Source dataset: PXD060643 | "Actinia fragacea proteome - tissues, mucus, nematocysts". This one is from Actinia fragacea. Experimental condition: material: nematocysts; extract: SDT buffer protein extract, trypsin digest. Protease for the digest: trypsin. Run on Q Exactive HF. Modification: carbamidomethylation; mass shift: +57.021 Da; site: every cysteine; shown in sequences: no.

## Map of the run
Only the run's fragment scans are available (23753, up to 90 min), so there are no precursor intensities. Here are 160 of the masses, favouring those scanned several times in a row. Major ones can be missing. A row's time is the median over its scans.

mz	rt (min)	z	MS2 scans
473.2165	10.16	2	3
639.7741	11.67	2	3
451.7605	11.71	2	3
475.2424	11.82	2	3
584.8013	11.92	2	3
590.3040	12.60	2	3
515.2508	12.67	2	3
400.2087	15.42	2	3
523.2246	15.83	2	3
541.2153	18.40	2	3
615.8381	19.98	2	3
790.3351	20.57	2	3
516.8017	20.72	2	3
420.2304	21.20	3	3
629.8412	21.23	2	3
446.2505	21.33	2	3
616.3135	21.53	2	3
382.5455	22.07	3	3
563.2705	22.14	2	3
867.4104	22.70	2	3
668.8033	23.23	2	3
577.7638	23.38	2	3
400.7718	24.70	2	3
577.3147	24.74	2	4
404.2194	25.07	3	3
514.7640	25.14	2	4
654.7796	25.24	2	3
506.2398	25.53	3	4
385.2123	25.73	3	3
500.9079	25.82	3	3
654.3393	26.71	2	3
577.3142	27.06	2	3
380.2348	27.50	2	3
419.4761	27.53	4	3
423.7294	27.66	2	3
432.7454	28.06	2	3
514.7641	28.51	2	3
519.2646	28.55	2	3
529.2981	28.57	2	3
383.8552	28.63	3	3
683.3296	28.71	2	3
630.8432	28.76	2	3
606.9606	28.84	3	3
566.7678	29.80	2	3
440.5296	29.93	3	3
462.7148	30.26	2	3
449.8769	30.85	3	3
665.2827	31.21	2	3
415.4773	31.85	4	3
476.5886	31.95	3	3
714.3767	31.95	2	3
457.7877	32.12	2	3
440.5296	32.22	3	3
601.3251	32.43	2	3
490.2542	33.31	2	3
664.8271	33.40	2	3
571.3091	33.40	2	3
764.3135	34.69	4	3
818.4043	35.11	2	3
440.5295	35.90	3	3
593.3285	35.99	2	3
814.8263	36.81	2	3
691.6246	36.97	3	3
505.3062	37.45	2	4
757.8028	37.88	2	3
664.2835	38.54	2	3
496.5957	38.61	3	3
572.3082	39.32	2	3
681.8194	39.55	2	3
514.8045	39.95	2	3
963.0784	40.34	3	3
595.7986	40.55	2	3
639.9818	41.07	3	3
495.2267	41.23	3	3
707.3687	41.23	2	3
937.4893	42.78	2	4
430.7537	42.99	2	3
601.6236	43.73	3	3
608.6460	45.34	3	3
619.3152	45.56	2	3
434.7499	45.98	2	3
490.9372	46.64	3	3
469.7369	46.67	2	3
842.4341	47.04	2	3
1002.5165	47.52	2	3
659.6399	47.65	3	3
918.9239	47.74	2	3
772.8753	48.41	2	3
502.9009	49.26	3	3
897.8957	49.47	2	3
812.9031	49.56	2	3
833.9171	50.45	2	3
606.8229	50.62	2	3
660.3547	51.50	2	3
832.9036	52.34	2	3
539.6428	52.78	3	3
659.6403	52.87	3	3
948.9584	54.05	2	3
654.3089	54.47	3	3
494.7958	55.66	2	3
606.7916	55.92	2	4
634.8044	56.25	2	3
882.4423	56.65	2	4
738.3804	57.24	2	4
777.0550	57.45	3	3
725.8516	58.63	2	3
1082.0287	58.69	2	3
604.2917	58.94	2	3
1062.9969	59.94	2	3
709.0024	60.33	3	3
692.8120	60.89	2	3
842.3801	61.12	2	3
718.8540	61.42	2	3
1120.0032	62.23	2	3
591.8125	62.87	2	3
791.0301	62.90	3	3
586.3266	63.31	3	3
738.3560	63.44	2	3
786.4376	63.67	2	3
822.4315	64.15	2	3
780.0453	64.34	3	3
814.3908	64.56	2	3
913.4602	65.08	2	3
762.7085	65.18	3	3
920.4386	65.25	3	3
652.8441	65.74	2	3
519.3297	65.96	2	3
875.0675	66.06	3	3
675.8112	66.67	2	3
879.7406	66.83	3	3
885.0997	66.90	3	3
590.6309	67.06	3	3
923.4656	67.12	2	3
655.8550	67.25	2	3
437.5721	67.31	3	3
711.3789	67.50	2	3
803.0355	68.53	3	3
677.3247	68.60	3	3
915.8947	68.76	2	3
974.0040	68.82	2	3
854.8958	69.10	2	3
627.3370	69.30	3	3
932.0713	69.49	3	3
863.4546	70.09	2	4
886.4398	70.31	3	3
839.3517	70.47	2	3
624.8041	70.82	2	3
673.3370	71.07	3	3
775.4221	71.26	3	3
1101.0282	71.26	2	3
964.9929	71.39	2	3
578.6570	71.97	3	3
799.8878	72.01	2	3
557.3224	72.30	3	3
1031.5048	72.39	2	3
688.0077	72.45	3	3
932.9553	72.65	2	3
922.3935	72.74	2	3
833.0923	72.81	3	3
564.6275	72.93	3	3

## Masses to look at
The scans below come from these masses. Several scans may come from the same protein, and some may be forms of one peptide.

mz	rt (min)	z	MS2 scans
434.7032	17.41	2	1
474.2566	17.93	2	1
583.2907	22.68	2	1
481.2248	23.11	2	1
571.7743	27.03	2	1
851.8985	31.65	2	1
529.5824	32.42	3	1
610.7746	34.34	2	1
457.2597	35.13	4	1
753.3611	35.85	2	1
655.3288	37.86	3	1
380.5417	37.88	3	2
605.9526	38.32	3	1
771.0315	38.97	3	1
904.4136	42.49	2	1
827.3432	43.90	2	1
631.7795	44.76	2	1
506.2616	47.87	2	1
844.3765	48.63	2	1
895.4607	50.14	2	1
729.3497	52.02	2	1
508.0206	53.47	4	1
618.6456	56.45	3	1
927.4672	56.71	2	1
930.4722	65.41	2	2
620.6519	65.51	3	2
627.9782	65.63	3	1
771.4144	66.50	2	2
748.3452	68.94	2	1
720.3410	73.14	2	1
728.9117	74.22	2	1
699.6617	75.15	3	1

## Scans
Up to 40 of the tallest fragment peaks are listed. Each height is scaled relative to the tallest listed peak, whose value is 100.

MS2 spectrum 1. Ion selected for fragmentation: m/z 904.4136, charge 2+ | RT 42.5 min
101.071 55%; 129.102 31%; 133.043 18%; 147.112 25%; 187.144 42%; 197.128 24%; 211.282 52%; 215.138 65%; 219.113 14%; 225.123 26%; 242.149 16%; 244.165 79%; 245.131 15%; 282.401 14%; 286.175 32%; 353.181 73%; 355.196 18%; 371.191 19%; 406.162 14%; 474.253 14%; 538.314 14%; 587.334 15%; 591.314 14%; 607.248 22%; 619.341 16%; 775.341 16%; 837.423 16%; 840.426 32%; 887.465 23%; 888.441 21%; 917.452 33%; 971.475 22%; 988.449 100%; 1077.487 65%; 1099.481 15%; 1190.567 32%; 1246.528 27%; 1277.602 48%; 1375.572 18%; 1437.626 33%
Assignment: ELQCSLCNDTLTEPK - moderate, 75%
Labelled peaks: 147.11 y1, 244.17 y2, 474.25 y4, 587.33 y5, 917.45 y8, 1077.49 y9, 1190.57 y10, 1277.60 y11, 1437.63 y12, 371.19 b3, 129.10 y1-H2O, 355.20 y3-H2O, 225.12 b2-H2O, 353.18 b3-H2O, 215.14 a2, 242.15 internal LQ, 101.07 immonium Q, 133.04 immonium C(cam)

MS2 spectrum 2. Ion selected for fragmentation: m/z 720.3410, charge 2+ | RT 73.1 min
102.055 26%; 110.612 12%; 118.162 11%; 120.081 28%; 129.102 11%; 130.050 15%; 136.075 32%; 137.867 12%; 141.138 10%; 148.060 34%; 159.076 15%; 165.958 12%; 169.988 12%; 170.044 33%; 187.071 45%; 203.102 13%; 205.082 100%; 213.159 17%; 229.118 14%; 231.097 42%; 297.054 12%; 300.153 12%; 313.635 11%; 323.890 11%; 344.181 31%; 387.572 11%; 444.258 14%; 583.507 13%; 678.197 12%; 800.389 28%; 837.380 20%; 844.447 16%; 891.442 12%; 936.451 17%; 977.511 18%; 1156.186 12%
Assignment: TELYGCLVEGIGE - very strong, 99%
Source protein: Uncharacterized protein LOC116289133 (LOC116289133, A0A6P8H652, Actinia tenebrosa)
Labelled peaks: 148.06 y1, 205.08 y2, 231.10 b2, 344.18 b3, 837.38 b7, 936.45 b8, 130.05 y1-H2O, 187.07 y2-H2O, 300.15 y3-H2O, 203.10 a2, 213.16 internal LV, 229.12 internal VE, 102.06 immonium E, 136.08 immonium Y

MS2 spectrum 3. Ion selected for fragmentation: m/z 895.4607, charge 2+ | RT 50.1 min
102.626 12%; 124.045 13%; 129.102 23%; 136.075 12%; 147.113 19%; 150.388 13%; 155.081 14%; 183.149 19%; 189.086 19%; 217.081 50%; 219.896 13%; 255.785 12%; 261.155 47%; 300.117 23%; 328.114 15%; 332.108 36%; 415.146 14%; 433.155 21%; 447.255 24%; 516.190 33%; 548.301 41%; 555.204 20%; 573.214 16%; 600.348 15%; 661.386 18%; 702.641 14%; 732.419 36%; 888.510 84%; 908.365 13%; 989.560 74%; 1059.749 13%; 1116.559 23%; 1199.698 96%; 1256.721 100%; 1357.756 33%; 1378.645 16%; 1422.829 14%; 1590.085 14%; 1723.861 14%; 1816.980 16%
Assignment: SEDTTGPITGVALTSVNK - very strong, 99%
Source protein: Golgi-specific brefeldin A-resistance guanine nucleotide exchange factor 1-like (LOC116292289, A0A6P8HRV2, Actinia tenebrosa)
Labelled peaks: 147.11 y1, 261.16 y2, 447.26 y4, 548.30 y5, 661.39 y6, 732.42 y7, 888.51 y9, 989.56 y10, 1199.70 y12, 600.35 y12 2+, 1256.72 y13, 1357.76 y14, 217.08 b2, 332.11 b3, 433.16 b4, 129.10 y1-H2O, 415.15 b4-H2O, 516.19 b5-H2O, 573.21 b6-H2O, 189.09 a2, 155.08 internal GP

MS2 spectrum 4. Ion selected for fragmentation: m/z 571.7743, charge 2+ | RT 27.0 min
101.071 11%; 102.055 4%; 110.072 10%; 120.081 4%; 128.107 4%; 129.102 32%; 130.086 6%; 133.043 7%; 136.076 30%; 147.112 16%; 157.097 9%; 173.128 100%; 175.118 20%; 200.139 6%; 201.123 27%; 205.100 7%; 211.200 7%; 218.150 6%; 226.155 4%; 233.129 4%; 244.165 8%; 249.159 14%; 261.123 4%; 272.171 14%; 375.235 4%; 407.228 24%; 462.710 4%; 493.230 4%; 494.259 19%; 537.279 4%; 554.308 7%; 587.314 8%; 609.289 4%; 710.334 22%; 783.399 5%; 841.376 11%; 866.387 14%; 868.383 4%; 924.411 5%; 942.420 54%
Assignment: TVTMTDSPYK - very strong, 98%
Source protein: Inorganic pyrophosphatase (LOC116288228, A0A6P8HE66, Actinia tenebrosa)
Labelled peaks: 147.11 y1, 407.23 y3, 494.26 y4, 609.29 y5, 710.33 y6, 841.38 y7, 942.42 y8, 201.12 b2, 129.10 y1-H2O, 130.09 y1-NH3, 924.41 y8-H2O, 462.71 y8-H2O 2+, 173.13 a2, 233.13 internal PY-CO, 261.12 internal PY, 136.08 immonium Y

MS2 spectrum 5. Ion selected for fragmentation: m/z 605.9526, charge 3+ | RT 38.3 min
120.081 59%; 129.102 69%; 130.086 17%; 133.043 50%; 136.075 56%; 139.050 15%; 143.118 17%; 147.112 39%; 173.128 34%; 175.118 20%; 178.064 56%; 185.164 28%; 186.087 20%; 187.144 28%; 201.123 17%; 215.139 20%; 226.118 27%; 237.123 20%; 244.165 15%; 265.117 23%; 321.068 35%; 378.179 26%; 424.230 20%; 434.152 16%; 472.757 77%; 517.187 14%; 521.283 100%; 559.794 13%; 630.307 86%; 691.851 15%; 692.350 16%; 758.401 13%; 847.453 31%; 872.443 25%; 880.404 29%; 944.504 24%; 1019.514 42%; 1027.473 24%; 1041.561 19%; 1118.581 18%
Assignment: CCLTYVFNKPQEEK - very strong, 99%
Source protein: Ubiquitin-ribosomal protein eS31 fusion protein (LOC116302103, A0A6P8IJS6, Actinia tenebrosa)
Labelled peaks: 147.11 y1, 630.31 y5, 758.40 y6, 872.44 y7, 1019.51 y8, 1118.58 y9, 559.79 y9 2+, 691.85 y11 2+, 321.07 b2, 434.15 b3, 129.10 y1-H2O, 130.09 y1-NH3, 517.19 b4-H2O, 133.04 a1, 120.08 immonium F, 136.08 immonium Y, 692.35 y11 2+ iso1

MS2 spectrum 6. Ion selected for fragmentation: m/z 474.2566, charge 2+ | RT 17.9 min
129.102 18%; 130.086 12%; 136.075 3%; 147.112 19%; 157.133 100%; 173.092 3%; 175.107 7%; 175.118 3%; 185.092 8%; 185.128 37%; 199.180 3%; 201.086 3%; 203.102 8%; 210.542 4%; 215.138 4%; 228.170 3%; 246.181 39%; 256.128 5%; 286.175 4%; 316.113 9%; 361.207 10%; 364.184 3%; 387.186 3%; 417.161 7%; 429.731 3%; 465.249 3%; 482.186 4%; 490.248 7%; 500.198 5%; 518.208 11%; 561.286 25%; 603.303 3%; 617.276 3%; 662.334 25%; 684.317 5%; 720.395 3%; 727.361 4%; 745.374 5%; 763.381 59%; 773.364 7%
Assignment: ALTTAEDVK - very strong, 99%
Source protein: Protein disulfide-isomerase (LOC116295368, A0A6P8I2E5, Actinia tenebrosa)
Labelled peaks: 147.11 y1, 246.18 y2, 361.21 y3, 490.25 y4, 561.29 y5, 662.33 y6, 763.38 y7, 185.13 b2, 286.18 b3, 129.10 y1-H2O, 130.09 y1-NH3, 228.17 y2-H2O, 745.37 y7-H2O, 429.73 y8-H2O 2+, 684.32 b7-H2O, 157.13 a2, 465.25 parent-H2O 2+, 173.09 internal TA, 175.11 internal TT-CO, 185.09 internal TT-H2O, 201.09 internal AE, 203.10 internal TT, 215.14 internal LT, 316.11 internal AED, 417.16 internal TAED

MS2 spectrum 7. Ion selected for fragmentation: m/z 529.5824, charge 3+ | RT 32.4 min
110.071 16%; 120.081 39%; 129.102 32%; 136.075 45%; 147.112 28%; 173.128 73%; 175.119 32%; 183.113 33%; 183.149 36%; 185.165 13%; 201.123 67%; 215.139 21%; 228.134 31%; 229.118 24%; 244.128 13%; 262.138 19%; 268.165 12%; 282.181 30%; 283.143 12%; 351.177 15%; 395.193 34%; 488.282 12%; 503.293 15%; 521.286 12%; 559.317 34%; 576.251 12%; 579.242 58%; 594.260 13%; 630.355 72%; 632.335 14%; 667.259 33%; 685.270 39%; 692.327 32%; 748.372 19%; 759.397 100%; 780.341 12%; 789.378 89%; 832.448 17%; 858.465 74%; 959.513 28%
Assignment: NVHSCSIPLGMEDK - very strong, 99%
Source protein: Uncharacterized protein LOC116289133 (LOC116289133, A0A6P8H652, Actinia tenebrosa)
Labelled peaks: 147.11 y1, 262.14 y2, 579.24 y5, 692.33 y6, 789.38 y7, 395.19 y7 2+, 351.18 b3, 685.27 b6, 129.10 y1-H2O, 244.13 y2-H2O, 667.26 b6-H2O, 780.34 b7-H2O, 268.17 internal PLG, 110.07 immonium H

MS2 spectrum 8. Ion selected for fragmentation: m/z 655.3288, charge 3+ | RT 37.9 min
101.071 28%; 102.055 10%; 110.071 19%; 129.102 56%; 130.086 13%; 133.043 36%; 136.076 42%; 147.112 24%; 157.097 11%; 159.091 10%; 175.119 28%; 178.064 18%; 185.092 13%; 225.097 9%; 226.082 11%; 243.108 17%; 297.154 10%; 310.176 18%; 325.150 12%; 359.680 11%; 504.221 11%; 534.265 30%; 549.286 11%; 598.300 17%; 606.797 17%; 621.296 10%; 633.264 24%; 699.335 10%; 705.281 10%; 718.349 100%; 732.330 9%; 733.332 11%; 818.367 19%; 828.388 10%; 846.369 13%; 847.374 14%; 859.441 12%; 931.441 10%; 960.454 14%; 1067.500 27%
Assignment: QNVLGHVQQGGQPSPFDR - strong, 90%
Source protein: ATP-dependent 6-phosphofructokinase (LOC116304680, A0A6P8ITH9, Actinia tenebrosa)
Labelled peaks: 175.12 y1, 534.27 y4, 621.30 y5, 718.35 y6, 359.68 y6 2+, 960.45 y9, 243.11 b2, 225.10 b2-H2O, 226.08 b2-NH3, 325.15 b3-NH3, 859.44 b8-NH3, 101.07 a1, 157.10 internal PS-CO, 185.09 internal PS, 110.07 immonium H
Looks chimeric with: RTMDEVNPSESYIYEK, 3+, precursor 654.30. Ions: 147.11 y1, 504.22 b4, 633.26 b5, 732.33 b6, 846.37 b7, 931.44 y7

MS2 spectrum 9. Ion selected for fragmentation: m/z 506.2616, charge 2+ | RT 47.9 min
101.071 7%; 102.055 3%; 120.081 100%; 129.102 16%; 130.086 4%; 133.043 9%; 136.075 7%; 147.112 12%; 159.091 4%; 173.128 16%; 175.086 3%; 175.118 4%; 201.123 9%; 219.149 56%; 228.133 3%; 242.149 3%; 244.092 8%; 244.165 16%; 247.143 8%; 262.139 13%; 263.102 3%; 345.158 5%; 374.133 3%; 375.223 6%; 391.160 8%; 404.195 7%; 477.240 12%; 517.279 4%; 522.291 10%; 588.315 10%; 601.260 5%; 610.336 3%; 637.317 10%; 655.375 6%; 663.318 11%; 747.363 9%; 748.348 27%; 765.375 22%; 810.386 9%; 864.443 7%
Assignment: FVQDFLDK - very strong, 99%
Source protein: Protein disulfide-isomerase (LOC116295368, A0A6P8I2E5, Actinia tenebrosa)
Labelled peaks: 147.11 y1, 262.14 y2, 375.22 y3, 522.29 y4, 637.32 y5, 765.38 y6, 864.44 y7, 247.14 b2, 129.10 y1-H2O, 130.09 y1-NH3, 747.36 y6-H2O, 748.35 y6-NH3, 219.15 a2, 228.13 internal VQ, 244.09 internal QD, 263.10 internal DF, 391.16 internal QDF, 101.07 immonium Q, 120.08 immonium F

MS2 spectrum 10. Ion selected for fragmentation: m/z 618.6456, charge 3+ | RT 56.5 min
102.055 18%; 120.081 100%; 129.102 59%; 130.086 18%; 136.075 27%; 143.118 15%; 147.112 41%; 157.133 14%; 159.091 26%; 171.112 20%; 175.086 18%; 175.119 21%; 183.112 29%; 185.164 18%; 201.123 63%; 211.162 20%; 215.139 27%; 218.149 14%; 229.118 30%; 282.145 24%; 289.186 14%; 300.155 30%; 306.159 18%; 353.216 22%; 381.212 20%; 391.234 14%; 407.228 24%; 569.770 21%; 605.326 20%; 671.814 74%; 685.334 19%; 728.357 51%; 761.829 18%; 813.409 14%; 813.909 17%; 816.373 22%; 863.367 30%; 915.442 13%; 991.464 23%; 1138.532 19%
Assignment: EVAVIGFFKDQESDAAK - very strong, 99%
Source protein: Protein disulfide-isomerase (LOC116295368, A0A6P8I2E5, Actinia tenebrosa)
Labelled peaks: 147.11 y1, 218.15 y2, 289.19 y3, 863.37 y8, 991.46 y9, 1138.53 y10, 569.77 y10 2+, 671.81 y12 2+, 728.36 y13 2+, 813.41 y15 2+, 229.12 b2, 300.16 b3, 129.10 y1-H2O, 130.09 y1-NH3, 282.15 b3-H2O, 381.21 b4-H2O, 102.06 a1, 201.12 a2, 143.12 internal VA-CO, 171.11 internal VA, 120.08 immonium F, 813.91 y15 2+ iso1

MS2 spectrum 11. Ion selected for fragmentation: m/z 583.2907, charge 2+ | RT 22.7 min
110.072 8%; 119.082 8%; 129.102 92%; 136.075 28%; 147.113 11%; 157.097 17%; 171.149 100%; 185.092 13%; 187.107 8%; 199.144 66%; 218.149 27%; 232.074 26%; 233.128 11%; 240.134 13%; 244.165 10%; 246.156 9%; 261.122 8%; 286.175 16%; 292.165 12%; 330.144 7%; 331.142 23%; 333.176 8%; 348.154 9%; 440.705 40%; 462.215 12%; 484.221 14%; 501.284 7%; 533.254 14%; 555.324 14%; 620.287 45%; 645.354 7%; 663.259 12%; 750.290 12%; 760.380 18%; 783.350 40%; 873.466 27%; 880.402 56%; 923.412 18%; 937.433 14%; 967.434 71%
Assignment: VVSPYSAEDAK - very strong, 99%
Source protein: Pyruvate dehydrogenase E1 component subunit beta (LOC116303270, A0A6P8IP33, Actinia tenebrosa)
Labelled peaks: 147.11 y1, 218.15 y2, 333.18 y3, 462.22 y4, 533.25 y5, 620.29 y6, 783.35 y7, 880.40 y8, 440.71 y8 2+, 967.43 y9, 484.22 y9 2+, 199.14 b2, 286.18 b3, 129.10 y1-H2O, 171.15 a2, 157.10 internal SP-CO, 185.09 internal SP, 187.11 internal VS, 233.13 internal PY-CO, 261.12 internal PY, 330.14 internal SPY-H2O, 348.15 internal SPY, 663.26 internal PYSAED, 136.08 immonium Y

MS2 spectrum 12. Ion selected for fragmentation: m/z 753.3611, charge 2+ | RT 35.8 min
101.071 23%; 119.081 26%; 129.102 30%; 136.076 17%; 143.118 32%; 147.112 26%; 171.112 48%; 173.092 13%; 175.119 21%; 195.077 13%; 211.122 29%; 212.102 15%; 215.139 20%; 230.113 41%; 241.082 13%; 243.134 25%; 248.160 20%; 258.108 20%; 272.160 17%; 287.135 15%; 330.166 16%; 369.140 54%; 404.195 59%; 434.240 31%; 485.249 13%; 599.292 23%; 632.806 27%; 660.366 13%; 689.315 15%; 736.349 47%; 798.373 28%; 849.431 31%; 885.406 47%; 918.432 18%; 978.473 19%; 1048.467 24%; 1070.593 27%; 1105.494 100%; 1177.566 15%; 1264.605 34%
Assignment: VATQGYSGGSYWTK as its M+1 isotope - very strong, 99%
Source protein: Uncharacterized protein LOC116289133 (LOC116289133, A0A6P8H652, Actinia tenebrosa)
Labelled peaks: 147.11 y1, 248.16 y2, 434.24 y3, 798.37 y7, 885.41 y8, 1048.47 y9, 1105.49 y10, 171.11 b2, 272.16 b3, 129.10 y1-H2O, 689.32 b7-H2O, 143.12 a2, 287.14 internal TQG, 101.07 immonium Q, 136.08 immonium Y

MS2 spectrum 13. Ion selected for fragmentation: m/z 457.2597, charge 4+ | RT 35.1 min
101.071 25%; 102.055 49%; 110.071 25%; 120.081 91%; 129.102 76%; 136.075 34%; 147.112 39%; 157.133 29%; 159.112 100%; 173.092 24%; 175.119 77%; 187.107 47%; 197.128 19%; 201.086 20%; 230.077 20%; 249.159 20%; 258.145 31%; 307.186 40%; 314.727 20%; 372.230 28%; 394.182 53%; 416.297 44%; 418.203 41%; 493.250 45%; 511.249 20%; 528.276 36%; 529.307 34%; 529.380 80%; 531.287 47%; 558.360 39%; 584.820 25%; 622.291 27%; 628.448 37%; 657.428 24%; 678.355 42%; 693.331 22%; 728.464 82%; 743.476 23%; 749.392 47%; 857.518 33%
Assignment: KGNIDYITYTQILKR - strong, 90%
Source protein: Myosin regulatory light polypeptide 9-like (LOC116302469, A0A6P8ILE7, Actinia tenebrosa)
Labelled peaks: 175.12 y1, 416.30 y3, 529.38 y4, 528.28 b5, 511.25 b5-NH3, 101.07 immonium Q, 136.08 immonium Y

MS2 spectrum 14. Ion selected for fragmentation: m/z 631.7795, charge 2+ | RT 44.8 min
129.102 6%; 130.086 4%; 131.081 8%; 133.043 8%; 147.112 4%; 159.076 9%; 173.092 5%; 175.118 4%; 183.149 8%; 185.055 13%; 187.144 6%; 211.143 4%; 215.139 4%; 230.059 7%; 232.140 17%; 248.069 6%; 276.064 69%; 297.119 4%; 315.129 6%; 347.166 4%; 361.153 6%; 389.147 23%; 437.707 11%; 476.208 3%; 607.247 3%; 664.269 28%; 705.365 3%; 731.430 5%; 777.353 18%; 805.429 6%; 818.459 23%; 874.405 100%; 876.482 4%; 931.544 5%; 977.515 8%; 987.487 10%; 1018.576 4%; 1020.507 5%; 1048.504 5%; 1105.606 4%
Assignment: CDLPLGMEDGR - very strong, 99%
Source protein: Uncharacterized protein LOC116289133 (LOC116289133, A0A6P8H652, Actinia tenebrosa)
Labelled peaks: 175.12 y1, 232.14 y2, 347.17 y3, 476.21 y4, 607.25 y5, 664.27 y6, 777.35 y7, 874.41 y8, 437.71 y8 2+, 987.49 y9, 276.06 b2, 389.15 b3, 133.04 a1, 248.07 a2, 361.15 a3, 183.15 internal LP-CO, 211.14 internal LP

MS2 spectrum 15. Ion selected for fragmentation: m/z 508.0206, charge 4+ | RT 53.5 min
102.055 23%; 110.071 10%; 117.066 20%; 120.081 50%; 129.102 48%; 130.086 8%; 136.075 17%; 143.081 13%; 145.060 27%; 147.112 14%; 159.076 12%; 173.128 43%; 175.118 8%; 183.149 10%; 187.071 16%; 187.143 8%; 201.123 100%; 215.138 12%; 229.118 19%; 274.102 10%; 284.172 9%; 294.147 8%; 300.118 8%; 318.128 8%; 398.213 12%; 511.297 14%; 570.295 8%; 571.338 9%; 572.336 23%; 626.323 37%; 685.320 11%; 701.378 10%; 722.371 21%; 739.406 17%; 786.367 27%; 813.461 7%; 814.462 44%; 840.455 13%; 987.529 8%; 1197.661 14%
Assignment: SGESTEIKPLFTLDINHK - very strong, 99%
Source protein: Translocon-associated protein subunit delta (LOC116301435, A0A6P8II29, Actinia tenebrosa)
Labelled peaks: 147.11 y1, 284.17 y2, 398.21 y3, 511.30 y4, 626.32 y5, 739.41 y6, 840.46 y7, 987.53 y8, 1197.66 y10, 145.06 b2, 274.10 b3, 129.10 y1-H2O, 130.09 y1-NH3, 117.07 a2, 300.12 internal EST-H2O, 318.13 internal EST, 102.06 immonium E, 110.07 immonium H, 120.08 immonium F

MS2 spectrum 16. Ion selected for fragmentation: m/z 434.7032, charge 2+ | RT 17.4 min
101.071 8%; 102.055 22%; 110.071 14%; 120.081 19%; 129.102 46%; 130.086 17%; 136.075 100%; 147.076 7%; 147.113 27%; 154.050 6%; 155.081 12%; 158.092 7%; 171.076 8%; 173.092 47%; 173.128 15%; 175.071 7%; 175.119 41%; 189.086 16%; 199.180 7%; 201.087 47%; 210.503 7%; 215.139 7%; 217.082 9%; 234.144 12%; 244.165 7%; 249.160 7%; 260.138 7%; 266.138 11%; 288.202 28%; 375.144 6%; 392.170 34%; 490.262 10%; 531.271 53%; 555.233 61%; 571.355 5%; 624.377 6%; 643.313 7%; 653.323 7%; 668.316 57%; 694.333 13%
Assignment: AELYGCR - strong, 95%
Source protein: Uncharacterized protein LOC116289133 (LOC116289133, A0A6P8H652, Actinia tenebrosa)
Labelled peaks: 175.12 y1, 392.17 y3, 555.23 y4, 668.32 y5, 201.09 b2, 158.09 y1-NH3, 375.14 y3-NH3, 173.09 a2, 102.06 immonium E, 136.08 immonium Y

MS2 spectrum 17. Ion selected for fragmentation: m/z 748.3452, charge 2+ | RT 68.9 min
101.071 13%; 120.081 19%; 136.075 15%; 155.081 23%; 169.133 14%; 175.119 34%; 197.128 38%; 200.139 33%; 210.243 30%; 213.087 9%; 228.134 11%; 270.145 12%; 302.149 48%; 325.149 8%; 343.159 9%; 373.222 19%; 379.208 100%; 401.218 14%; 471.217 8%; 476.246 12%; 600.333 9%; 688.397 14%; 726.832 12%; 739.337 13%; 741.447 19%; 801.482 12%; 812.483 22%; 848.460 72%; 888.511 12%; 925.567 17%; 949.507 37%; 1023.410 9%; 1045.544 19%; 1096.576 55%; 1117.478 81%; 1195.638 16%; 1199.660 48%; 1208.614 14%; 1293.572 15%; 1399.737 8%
Assignment: no confident match

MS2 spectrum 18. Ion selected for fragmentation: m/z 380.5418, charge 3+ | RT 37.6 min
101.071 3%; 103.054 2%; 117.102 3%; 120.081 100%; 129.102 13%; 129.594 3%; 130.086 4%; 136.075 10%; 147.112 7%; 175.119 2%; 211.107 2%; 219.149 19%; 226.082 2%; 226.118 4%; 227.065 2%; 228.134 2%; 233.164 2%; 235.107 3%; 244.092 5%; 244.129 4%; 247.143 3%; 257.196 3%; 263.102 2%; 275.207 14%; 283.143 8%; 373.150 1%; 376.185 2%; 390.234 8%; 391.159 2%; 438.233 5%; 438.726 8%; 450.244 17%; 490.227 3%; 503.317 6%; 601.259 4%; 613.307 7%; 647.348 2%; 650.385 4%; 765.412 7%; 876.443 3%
Compared with scan 9, this peptide measures about 128.09 Da heavier. Recurring here: scan 9's b2 and y1. Shifted by that mass: scan 9's y2 to 390.23 (y3 here), y3 to 503.32 (y4 here), y4 to 650.39 (y5 here), y5 to 765.41 (y6 here).
Assignment: FVQDFLDKK - very strong, 99%
Source protein: Protein disulfide-isomerase (LOC116295368, A0A6P8I2E5, Actinia tenebrosa)
Labelled peaks: 147.11 y1, 275.21 y2, 390.23 y3, 503.32 y4, 650.39 y5, 765.41 y6, 247.14 b2, 490.23 b4, 129.10 y1-H2O, 130.09 y1-NH3, 257.20 y2-H2O, 129.59 y2-NH3 2+, 876.44 y7-NH3, 438.23 y7-H2O 2+, 438.73 y7-NH3 2+, 219.15 a2, 228.13 internal VQ, 235.11 internal DF-CO, 244.09 internal QD, 244.13 internal DK, 263.10 internal DF, 376.19 internal DFL, 391.16 internal QDF, 101.07 immonium Q, 120.08 immonium F

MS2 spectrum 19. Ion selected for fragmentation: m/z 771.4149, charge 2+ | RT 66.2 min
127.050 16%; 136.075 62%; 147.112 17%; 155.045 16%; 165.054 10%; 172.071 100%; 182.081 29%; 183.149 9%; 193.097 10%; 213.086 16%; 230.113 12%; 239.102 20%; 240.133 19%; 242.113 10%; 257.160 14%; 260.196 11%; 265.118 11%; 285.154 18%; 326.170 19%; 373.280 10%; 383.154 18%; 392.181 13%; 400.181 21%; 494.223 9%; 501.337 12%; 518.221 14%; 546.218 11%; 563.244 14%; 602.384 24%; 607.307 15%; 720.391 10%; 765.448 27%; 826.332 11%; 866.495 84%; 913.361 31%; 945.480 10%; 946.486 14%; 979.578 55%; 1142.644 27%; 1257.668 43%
Assignment: GNIDYITYTQILK - very strong, 99%
Source protein: Myosin regulatory light polypeptide 9-like (LOC116302469, A0A6P8ILE7, Actinia tenebrosa)
Labelled peaks: 147.11 y1, 260.20 y2, 373.28 y3, 501.34 y4, 602.38 y5, 765.45 y6, 866.50 y7, 979.58 y8, 1142.64 y9, 1257.67 y10, 172.07 b2, 285.15 b3, 400.18 b4, 563.24 b5, 155.05 b2-NH3, 383.15 b4-NH3, 546.22 b5-NH3, 257.16 a3, 230.11 internal TQ, 265.12 internal TY, 392.18 internal IDY, 494.22 internal TYTQ, 136.08 immonium Y

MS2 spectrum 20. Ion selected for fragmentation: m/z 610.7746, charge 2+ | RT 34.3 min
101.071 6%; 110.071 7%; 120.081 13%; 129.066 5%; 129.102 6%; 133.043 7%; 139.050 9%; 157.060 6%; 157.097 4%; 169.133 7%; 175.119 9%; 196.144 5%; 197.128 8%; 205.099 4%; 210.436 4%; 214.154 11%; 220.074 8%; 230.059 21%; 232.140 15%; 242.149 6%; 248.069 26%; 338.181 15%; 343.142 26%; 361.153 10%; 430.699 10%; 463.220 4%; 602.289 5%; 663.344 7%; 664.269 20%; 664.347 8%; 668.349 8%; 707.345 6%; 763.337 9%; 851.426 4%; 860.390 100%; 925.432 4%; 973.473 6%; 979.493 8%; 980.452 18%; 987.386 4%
Assignment: CSIPVGMEDGR - very strong, 99%
Source protein: Uncharacterized protein LOC116289133 (LOC116289133, A0A6P8H652, Actinia tenebrosa)
Labelled peaks: 175.12 y1, 232.14 y2, 664.27 y6, 763.34 y7, 860.39 y8, 430.70 y8 2+, 973.47 y9, 248.07 b2, 361.15 b3, 230.06 b2-H2O, 343.14 b3-H2O, 133.04 a1, 220.07 a2, 129.10 internal VG-CO, 157.10 internal VG, 169.13 internal PV-CO, 197.13 internal PV

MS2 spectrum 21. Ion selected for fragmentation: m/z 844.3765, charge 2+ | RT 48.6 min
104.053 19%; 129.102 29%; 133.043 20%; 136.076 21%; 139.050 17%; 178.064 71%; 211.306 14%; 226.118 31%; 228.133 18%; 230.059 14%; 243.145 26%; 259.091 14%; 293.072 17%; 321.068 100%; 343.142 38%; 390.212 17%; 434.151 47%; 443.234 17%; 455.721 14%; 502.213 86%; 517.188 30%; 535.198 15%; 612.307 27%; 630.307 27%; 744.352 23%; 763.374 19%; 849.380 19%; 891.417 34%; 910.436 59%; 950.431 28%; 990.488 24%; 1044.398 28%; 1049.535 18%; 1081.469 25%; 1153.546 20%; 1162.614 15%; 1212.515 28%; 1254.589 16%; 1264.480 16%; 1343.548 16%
Compared with scan 5, the neutral mass is about 128.10 Da lighter. The peaks in common include that scan's b2 and b3. Shifted by that mass: that scan's y5 to 502.21 (y4 here), y6 to 630.31 (y5 here), y7 to 744.35 (y6 here), y8 to 891.42 (y7 here), y9 to 990.49 (y8 here).
Assignment: CCLTYVFNKPQEE - very strong, 99%
Source protein: Ubiquitin-ribosomal protein eS31 fusion protein (LOC116302103, A0A6P8IJS6, Actinia tenebrosa)
Labelled peaks: 502.21 y4, 630.31 y5, 744.35 y6, 891.42 y7, 990.49 y8, 1153.55 y9, 1254.59 y10, 321.07 b2, 434.15 b3, 535.20 b4, 259.09 y2-H2O, 517.19 b4-H2O, 133.04 a1, 293.07 a2, 226.12 internal PQ, 243.15 internal NK, 390.21 internal FNK, 136.08 immonium Y

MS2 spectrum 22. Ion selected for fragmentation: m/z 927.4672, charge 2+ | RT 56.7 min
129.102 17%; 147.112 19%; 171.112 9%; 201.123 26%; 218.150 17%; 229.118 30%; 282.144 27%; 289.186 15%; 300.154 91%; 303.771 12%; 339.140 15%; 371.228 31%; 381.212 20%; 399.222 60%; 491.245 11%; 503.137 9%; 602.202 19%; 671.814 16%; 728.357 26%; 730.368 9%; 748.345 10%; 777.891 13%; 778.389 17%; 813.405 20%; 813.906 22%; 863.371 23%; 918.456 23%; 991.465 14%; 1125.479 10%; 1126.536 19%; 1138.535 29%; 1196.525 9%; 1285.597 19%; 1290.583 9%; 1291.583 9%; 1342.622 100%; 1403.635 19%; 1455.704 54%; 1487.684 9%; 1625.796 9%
Same neutral mass as scan 10, at another charge and at about the same time. Recurring here: scan 10's y2, y3, y8, y9, y10, y12 2+, y13 2+ and y15 2+.
Assignment: EVAVIGFFKDQESDAAK - very strong, 99%
Source protein: Protein disulfide-isomerase (LOC116295368, A0A6P8I2E5, Actinia tenebrosa)
Labelled peaks: 147.11 y1, 218.15 y2, 289.19 y3, 491.25 y5, 748.35 y7, 863.37 y8, 991.47 y9, 1138.54 y10, 1285.60 y11, 1342.62 y12, 671.81 y12 2+, 1455.70 y13, 728.36 y13 2+, 777.89 y14 2+, 813.41 y15 2+, 229.12 b2, 300.15 b3, 399.22 b4, 129.10 y1-H2O, 282.14 b3-H2O, 381.21 b4-H2O, 201.12 a2, 371.23 a4, 918.46 parent-H2O 2+, 171.11 internal VA, 778.39 y14 2+ iso1, 813.91 y15 2+ iso1

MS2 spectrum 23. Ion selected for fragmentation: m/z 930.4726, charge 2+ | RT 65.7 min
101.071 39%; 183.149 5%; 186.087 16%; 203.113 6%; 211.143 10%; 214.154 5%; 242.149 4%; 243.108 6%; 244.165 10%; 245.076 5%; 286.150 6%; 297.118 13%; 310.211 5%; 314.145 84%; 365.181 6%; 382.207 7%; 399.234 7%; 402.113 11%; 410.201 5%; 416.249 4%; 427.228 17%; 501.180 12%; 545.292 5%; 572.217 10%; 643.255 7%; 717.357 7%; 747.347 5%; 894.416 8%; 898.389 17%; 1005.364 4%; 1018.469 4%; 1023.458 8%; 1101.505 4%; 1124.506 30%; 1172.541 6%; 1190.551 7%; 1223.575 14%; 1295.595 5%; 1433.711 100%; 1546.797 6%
Assignment: ANQLPLVTEFSDETAPK - very strong, 99%
Source protein: Protein disulfide-isomerase (LOC116295368, A0A6P8I2E5, Actinia tenebrosa)
Labelled peaks: 244.17 y2, 416.25 y4, 545.29 y5, 747.35 y7, 894.42 y8, 1023.46 y9, 1124.51 y10, 1223.58 y11, 1433.71 y13, 717.36 y13 2+, 1546.80 y14, 186.09 b2, 314.15 b3, 427.23 b4, 297.12 b3-NH3, 410.20 b4-NH3, 286.15 a3, 399.23 a4, 183.15 internal LP-CO, 211.14 internal LP, 214.15 internal QL-CO, 242.15 internal QL, 243.11 internal NQ, 245.08 internal DE, 310.21 internal PLV, 101.07 immonium Q

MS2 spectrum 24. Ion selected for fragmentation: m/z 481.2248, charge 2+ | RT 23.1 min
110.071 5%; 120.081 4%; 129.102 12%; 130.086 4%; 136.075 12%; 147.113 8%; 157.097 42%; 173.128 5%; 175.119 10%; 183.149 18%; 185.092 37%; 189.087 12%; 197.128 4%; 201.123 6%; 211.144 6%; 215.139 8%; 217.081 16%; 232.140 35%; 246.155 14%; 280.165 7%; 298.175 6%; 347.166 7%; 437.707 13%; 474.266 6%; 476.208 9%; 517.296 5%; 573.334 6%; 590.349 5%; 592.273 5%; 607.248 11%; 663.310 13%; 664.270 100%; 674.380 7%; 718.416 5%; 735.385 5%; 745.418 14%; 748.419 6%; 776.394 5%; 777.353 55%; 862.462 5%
Assignment: SPLGMEDGR - very strong, 99%
Source protein: Uncharacterized protein LOC116289133 (LOC116289133, A0A6P8H652, Actinia tenebrosa)
Labelled peaks: 175.12 y1, 232.14 y2, 347.17 y3, 476.21 y4, 607.25 y5, 664.27 y6, 777.35 y7, 437.71 y8 2+, 185.09 b2, 298.18 b3, 280.17 b3-H2O, 157.10 a2, 183.15 internal PL-CO, 211.14 internal PL

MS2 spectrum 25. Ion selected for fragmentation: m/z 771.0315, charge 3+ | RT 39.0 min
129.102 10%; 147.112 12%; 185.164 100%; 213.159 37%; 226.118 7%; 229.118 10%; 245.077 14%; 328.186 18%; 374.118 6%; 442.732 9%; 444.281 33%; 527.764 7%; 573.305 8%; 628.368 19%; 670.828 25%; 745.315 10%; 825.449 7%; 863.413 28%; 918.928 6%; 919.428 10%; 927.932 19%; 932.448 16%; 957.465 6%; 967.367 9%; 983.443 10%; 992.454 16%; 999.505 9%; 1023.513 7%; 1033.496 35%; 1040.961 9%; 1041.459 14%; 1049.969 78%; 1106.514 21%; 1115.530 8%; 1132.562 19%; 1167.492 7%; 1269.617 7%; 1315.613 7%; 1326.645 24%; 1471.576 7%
Assignment: no reliable match

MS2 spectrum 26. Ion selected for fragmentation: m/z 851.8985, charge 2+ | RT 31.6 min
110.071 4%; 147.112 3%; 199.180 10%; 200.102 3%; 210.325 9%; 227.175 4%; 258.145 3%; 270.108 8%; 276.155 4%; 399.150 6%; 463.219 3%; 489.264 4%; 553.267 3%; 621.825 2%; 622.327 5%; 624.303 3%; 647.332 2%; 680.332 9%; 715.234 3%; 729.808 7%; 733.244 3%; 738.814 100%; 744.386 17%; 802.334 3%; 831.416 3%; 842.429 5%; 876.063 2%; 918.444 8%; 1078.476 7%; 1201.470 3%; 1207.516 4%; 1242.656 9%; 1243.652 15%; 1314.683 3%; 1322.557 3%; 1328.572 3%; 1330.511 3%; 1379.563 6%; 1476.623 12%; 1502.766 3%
Assignment: LIPGDECSSPGTNVEK - very strong, 99%
Source protein: Sortilin-like (LOC116305888, A0A6P8J204, Actinia tenebrosa)
Labelled peaks: 147.11 y1, 276.16 y2, 489.26 y4, 647.33 y6, 744.39 y7, 831.42 y8, 918.44 y9, 1078.48 y10, 1207.52 y11, 1322.56 y12, 1379.56 y13, 1476.62 y14, 738.81 y14 2+, 227.18 b2, 1328.57 b13, 258.15 y2-H2O, 729.81 y14-H2O 2+, 199.18 a2, 270.11 internal PGD, 399.15 internal PGDE

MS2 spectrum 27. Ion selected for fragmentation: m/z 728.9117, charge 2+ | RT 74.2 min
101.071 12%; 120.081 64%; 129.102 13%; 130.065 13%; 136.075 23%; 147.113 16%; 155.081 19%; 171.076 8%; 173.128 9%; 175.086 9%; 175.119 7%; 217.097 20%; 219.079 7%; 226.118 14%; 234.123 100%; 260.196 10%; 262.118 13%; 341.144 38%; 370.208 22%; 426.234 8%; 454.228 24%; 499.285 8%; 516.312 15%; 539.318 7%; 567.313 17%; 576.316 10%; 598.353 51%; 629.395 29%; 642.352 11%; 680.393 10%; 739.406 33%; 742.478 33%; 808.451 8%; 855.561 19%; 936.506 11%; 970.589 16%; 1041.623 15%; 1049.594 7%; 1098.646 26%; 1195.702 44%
Assignment: NFPGADIILQQIK - very strong, 99%
Source protein: Aminomethyltransferase (LOC116301410, A0A6P8IHP3, Actinia tenebrosa)
Labelled peaks: 147.11 y1, 260.20 y2, 516.31 y4, 629.40 y5, 742.48 y6, 855.56 y7, 970.59 y8, 1041.62 y9, 1098.65 y10, 1195.70 y11, 598.35 y11 2+, 262.12 b2, 129.10 y1-H2O, 499.29 y4-NH3, 234.12 a2, 155.08 internal PG, 226.12 internal PGA, 341.14 internal PGAD, 370.21 internal LQQ, 454.23 internal PGADI, 567.31 internal PGADII, 101.07 immonium Q, 120.08 immonium F

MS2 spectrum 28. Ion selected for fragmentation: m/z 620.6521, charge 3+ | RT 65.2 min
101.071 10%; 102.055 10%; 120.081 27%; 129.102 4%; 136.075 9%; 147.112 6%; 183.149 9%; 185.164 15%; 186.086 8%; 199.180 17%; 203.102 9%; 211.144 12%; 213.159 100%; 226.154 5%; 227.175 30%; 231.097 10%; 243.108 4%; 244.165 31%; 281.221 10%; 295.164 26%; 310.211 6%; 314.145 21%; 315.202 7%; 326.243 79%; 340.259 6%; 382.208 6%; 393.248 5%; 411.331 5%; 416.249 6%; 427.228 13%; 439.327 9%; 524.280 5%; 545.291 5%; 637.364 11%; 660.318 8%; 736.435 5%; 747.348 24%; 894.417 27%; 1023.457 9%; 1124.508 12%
The same neutral mass as scan 23, in a different charge state and at about the same time. Shared peaks include that scan's b4, y2, y4, y5, y7, y8, y9 and y10.
Assignment: ANQLPLVTEFSDETAPK - very strong, 99%
Source protein: Protein disulfide-isomerase (LOC116295368, A0A6P8I2E5, Actinia tenebrosa)
Labelled peaks: 147.11 y1, 244.17 y2, 315.20 y3, 416.25 y4, 545.29 y5, 660.32 y6, 747.35 y7, 894.42 y8, 1023.46 y9, 1124.51 y10, 186.09 b2, 314.15 b3, 427.23 b4, 524.28 b5, 637.36 b6, 736.44 b7, 129.10 y1-H2O, 226.15 y2-H2O, 310.21 internal PLV, 101.07 immonium Q, 102.06 immonium E, 120.08 immonium F

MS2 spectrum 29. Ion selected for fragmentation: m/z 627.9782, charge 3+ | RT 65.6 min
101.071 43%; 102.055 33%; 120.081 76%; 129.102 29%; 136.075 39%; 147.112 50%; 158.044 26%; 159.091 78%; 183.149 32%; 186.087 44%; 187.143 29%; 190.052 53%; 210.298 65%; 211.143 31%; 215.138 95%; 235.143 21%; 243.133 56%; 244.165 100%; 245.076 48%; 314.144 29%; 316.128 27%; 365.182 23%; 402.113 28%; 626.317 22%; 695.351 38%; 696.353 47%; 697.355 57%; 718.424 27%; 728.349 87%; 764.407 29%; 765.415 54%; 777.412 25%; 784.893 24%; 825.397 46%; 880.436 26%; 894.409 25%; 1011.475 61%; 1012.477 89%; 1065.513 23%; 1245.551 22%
Assignment: ANQLPLVTEFSDETAPK, carrying a sodium ion in place of a proton (+21.982 Da) at an undetermined site - weak, 40%
Source protein: Protein disulfide-isomerase (LOC116295368, A0A6P8I2E5, Actinia tenebrosa), if the peptide is right
Labelled peaks: 147.11 y1, 244.17 y2, 894.41 y8, 1245.55 y11, 728.35 y13 2+, 784.89 y14 2+, 186.09 b2, 314.14 b3, 129.10 y1-H2O, 718.42 b7-H2O, 101.07 immonium Q, 102.06 immonium E, 120.08 immonium F

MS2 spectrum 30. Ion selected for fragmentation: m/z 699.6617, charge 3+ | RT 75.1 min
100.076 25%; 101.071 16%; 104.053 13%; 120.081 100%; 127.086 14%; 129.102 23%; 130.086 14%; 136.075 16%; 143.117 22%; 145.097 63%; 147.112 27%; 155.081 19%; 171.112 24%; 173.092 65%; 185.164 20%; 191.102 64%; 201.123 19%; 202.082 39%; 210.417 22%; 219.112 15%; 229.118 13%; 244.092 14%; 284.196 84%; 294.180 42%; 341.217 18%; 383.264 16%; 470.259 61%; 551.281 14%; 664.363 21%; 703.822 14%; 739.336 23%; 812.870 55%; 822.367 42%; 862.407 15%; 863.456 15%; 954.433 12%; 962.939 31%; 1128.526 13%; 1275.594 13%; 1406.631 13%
Assignment: ATSNVFAMFDQAQIQEFK with a sodium ion in place of a proton (+21.982 Da) (unlocalised) - strong, 90%
Source protein: Myosin regulatory light polypeptide 9-like (LOC116302469, A0A6P8ILE7, Actinia tenebrosa)
Labelled peaks: 147.11 y1, 294.18 y2, 551.28 y4, 664.36 y5, 863.46 y7, 1128.53 y9, 1275.59 y10, 1406.63 y11, 703.82 y11 2+, 739.34 y12 2+, 812.87 y13 2+, 862.41 y14 2+, 962.94 y16 2+, 173.09 b2, 129.10 y1-H2O, 130.09 y1-NH3, 954.43 y16-NH3 2+, 155.08 b2-H2O, 145.10 a2, 202.08 internal SN, 219.11 internal FA, 101.07 immonium Q, 104.05 immonium M, 120.08 immonium F

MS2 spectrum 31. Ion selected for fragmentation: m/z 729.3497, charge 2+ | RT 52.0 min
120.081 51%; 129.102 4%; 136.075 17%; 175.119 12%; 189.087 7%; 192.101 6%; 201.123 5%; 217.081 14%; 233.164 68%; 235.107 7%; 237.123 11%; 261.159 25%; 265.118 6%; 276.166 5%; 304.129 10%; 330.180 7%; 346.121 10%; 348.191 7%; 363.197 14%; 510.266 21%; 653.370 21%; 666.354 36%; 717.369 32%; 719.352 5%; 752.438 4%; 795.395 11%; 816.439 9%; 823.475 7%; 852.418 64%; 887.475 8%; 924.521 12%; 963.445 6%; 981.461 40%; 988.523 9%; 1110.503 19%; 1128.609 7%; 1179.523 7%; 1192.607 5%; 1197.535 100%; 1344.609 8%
Assignment: LFSEEGEGVFSTR - very strong, 99%
Source protein: ATP-dependent 6-phosphofructokinase (LOC116304680, A0A6P8ITH9, Actinia tenebrosa)
Labelled peaks: 175.12 y1, 276.17 y2, 363.20 y3, 510.27 y4, 666.35 y6, 795.40 y7, 852.42 y8, 981.46 y9, 1110.50 y10, 1197.54 y11, 1344.61 y12, 261.16 b2, 348.19 b3, 963.45 y9-H2O, 1179.52 y11-H2O, 330.18 b3-H2O, 233.16 a2, 189.09 internal ST, 217.08 internal SE, 235.11 internal FS, 346.12 internal SEE, 120.08 immonium F

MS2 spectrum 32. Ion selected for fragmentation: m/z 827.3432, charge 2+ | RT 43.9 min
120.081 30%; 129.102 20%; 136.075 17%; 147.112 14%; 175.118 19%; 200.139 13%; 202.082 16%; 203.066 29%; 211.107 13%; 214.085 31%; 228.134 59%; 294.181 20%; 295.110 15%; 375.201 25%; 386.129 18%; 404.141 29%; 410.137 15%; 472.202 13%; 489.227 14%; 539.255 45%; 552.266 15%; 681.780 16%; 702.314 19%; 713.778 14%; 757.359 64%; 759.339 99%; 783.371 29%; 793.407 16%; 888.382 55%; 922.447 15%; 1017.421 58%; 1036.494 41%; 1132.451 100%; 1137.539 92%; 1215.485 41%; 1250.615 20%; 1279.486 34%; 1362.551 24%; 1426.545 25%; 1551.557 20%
Assignment: INFM(ox)DEEGYSNYR - very strong, 99%
Source protein: Translocon-associated protein subunit delta (LOC116301435, A0A6P8II29, Actinia tenebrosa)
Labelled peaks: 175.12 y1, 539.26 y4, 702.31 y5, 759.34 y6, 888.38 y7, 1017.42 y8, 1132.45 y9, 1279.49 y10, 1426.55 y11, 713.78 y11 2+, 228.13 b2, 375.20 b3, 1215.49 y10-CH4SO, 1362.55 y11-CH4SO, 681.78 y11-CH4SO 2+, 211.11 b2-NH3, 200.14 a2, 202.08 internal SN, 295.11 internal FM(ox), 410.14 internal FM(ox)D, 120.08 immonium F, 136.08 immonium Y

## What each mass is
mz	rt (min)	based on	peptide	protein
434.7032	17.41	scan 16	AELYGCR	Uncharacterized protein LOC116289133 (A0A6P8H652)
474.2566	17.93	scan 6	ALTTAEDVK	Protein disulfide-isomerase (A0A6P8I2E5)
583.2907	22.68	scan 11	VVSPYSAEDAK	Pyruvate dehydrogenase E1 component subunit beta (A0A6P8IP33)
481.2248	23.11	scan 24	SPLGMEDGR	Uncharacterized protein LOC116289133 (A0A6P8H652)
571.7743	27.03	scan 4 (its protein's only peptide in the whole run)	TVTMTDSPYK	Inorganic pyrophosphatase (A0A6P8HE66) (rests on one peptide)
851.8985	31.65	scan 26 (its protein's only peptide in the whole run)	LIPGDECSSPGTNVEK	Sortilin-like (A0A6P8J204) (rests on one peptide)
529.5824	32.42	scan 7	NVHSCSIPLGMEDK	Uncharacterized protein LOC116289133 (A0A6P8H652)
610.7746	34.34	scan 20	CSIPVGMEDGR	Uncharacterized protein LOC116289133 (A0A6P8H652)
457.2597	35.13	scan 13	KGNIDYITYTQILKR	Myosin regulatory light polypeptide 9-like (A0A6P8ILE7)
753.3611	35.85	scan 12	VATQGYSGGSYWTK as its M+1 isotope	Uncharacterized protein LOC116289133 (A0A6P8H652)
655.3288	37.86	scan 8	QNVLGHVQQGGQPSPFDR	ATP-dependent 6-phosphofructokinase (A0A6P8ITH9)
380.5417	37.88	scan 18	FVQDFLDKK	Protein disulfide-isomerase (A0A6P8I2E5)
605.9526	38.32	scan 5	CCLTYVFNKPQEEK	Ubiquitin-ribosomal protein eS31 fusion protein (A0A6P8IJS6)
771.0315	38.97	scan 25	not assigned	-
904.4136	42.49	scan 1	ELQCSLCNDTLTEPK (uncertain)	-
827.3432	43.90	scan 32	INFM(ox)DEEGYSNYR	Translocon-associated protein subunit delta (A0A6P8II29)
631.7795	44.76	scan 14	CDLPLGMEDGR	Uncharacterized protein LOC116289133 (A0A6P8H652)
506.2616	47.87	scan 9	FVQDFLDK	Protein disulfide-isomerase (A0A6P8I2E5)
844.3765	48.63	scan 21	CCLTYVFNKPQEE	Ubiquitin-ribosomal protein eS31 fusion protein (A0A6P8IJS6)
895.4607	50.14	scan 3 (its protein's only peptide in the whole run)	SEDTTGPITGVALTSVNK	Golgi-specific brefeldin A-resistance guanine nucleotide exchange factor 1-like (A0A6P8HRV2) (rests on one peptide)
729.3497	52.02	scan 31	LFSEEGEGVFSTR	ATP-dependent 6-phosphofructokinase (A0A6P8ITH9)
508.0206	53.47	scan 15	SGESTEIKPLFTLDINHK	Translocon-associated protein subunit delta (A0A6P8II29)
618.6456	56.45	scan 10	EVAVIGFFKDQESDAAK	Protein disulfide-isomerase (A0A6P8I2E5)
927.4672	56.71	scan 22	EVAVIGFFKDQESDAAK	Protein disulfide-isomerase (A0A6P8I2E5)
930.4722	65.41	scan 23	ANQLPLVTEFSDETAPK	Protein disulfide-isomerase (A0A6P8I2E5)
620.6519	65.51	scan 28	ANQLPLVTEFSDETAPK	Protein disulfide-isomerase (A0A6P8I2E5)
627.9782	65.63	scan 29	ANQLPLVTEFSDETAPK and a sodium ion in place of a proton (+21.982 Da), position not fixed by the fragments (only a guess)	Protein disulfide-isomerase (A0A6P8I2E5), if the peptide is right
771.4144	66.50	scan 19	GNIDYITYTQILK	Myosin regulatory light polypeptide 9-like (A0A6P8ILE7)
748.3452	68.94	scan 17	not assigned	-
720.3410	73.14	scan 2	TELYGCLVEGIGE	Uncharacterized protein LOC116289133 (A0A6P8H652)
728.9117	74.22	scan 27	NFPGADIILQQIK	Aminomethyltransferase (A0A6P8IHP3)
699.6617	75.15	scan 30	ATSNVFAMFDQAQIQEFK plus a sodium ion in place of a proton (+21.982 Da), site not determined	Myosin regulatory light polypeptide 9-like (A0A6P8ILE7)

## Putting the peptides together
- Scans 2, 7, 12, 14, 16, 20 and 24: 7 peptides of Uncharacterized protein LOC116289133 (LOC116289133, A0A6P8H652, Actinia tenebrosa). These scans cover residues 56-66, 201-221, 274-287, 511-521, 672-680 and 809-821 of its 821 residues.
- Scans 5 and 21: 2 peptides of Ubiquitin-ribosomal protein eS31 fusion protein (LOC116302103, A0A6P8IJS6, Actinia tenebrosa). These scans cover residues 144-157 of its 157 residues.
- Scans 6, 9, 10, 18, 22, 23 and 28: 5 peptides of Protein disulfide-isomerase (LOC116295368, A0A6P8I2E5, Actinia tenebrosa). These scans cover residues 136-144, 150-166, 227-243 and 339-347 of its 517 residues. Scan 29 may belong here too.
- Scans 8 and 31: 2 peptides of ATP-dependent 6-phosphofructokinase (LOC116304680, A0A6P8ITH9, Actinia tenebrosa). These scans cover residues 710-740 of its 833 residues.
- Scans 13, 19 and 30: 3 peptides of Myosin regulatory light polypeptide 9-like (LOC116302469, A0A6P8ILE7, Actinia tenebrosa). These scans cover residues 17-34 and 151-165 of its 177 residues.
- Scans 15 and 32: 2 peptides of Translocon-associated protein subunit delta (LOC116301435, A0A6P8II29, Actinia tenebrosa). These scans cover residues 102-114 and 119-136 of its 172 residues.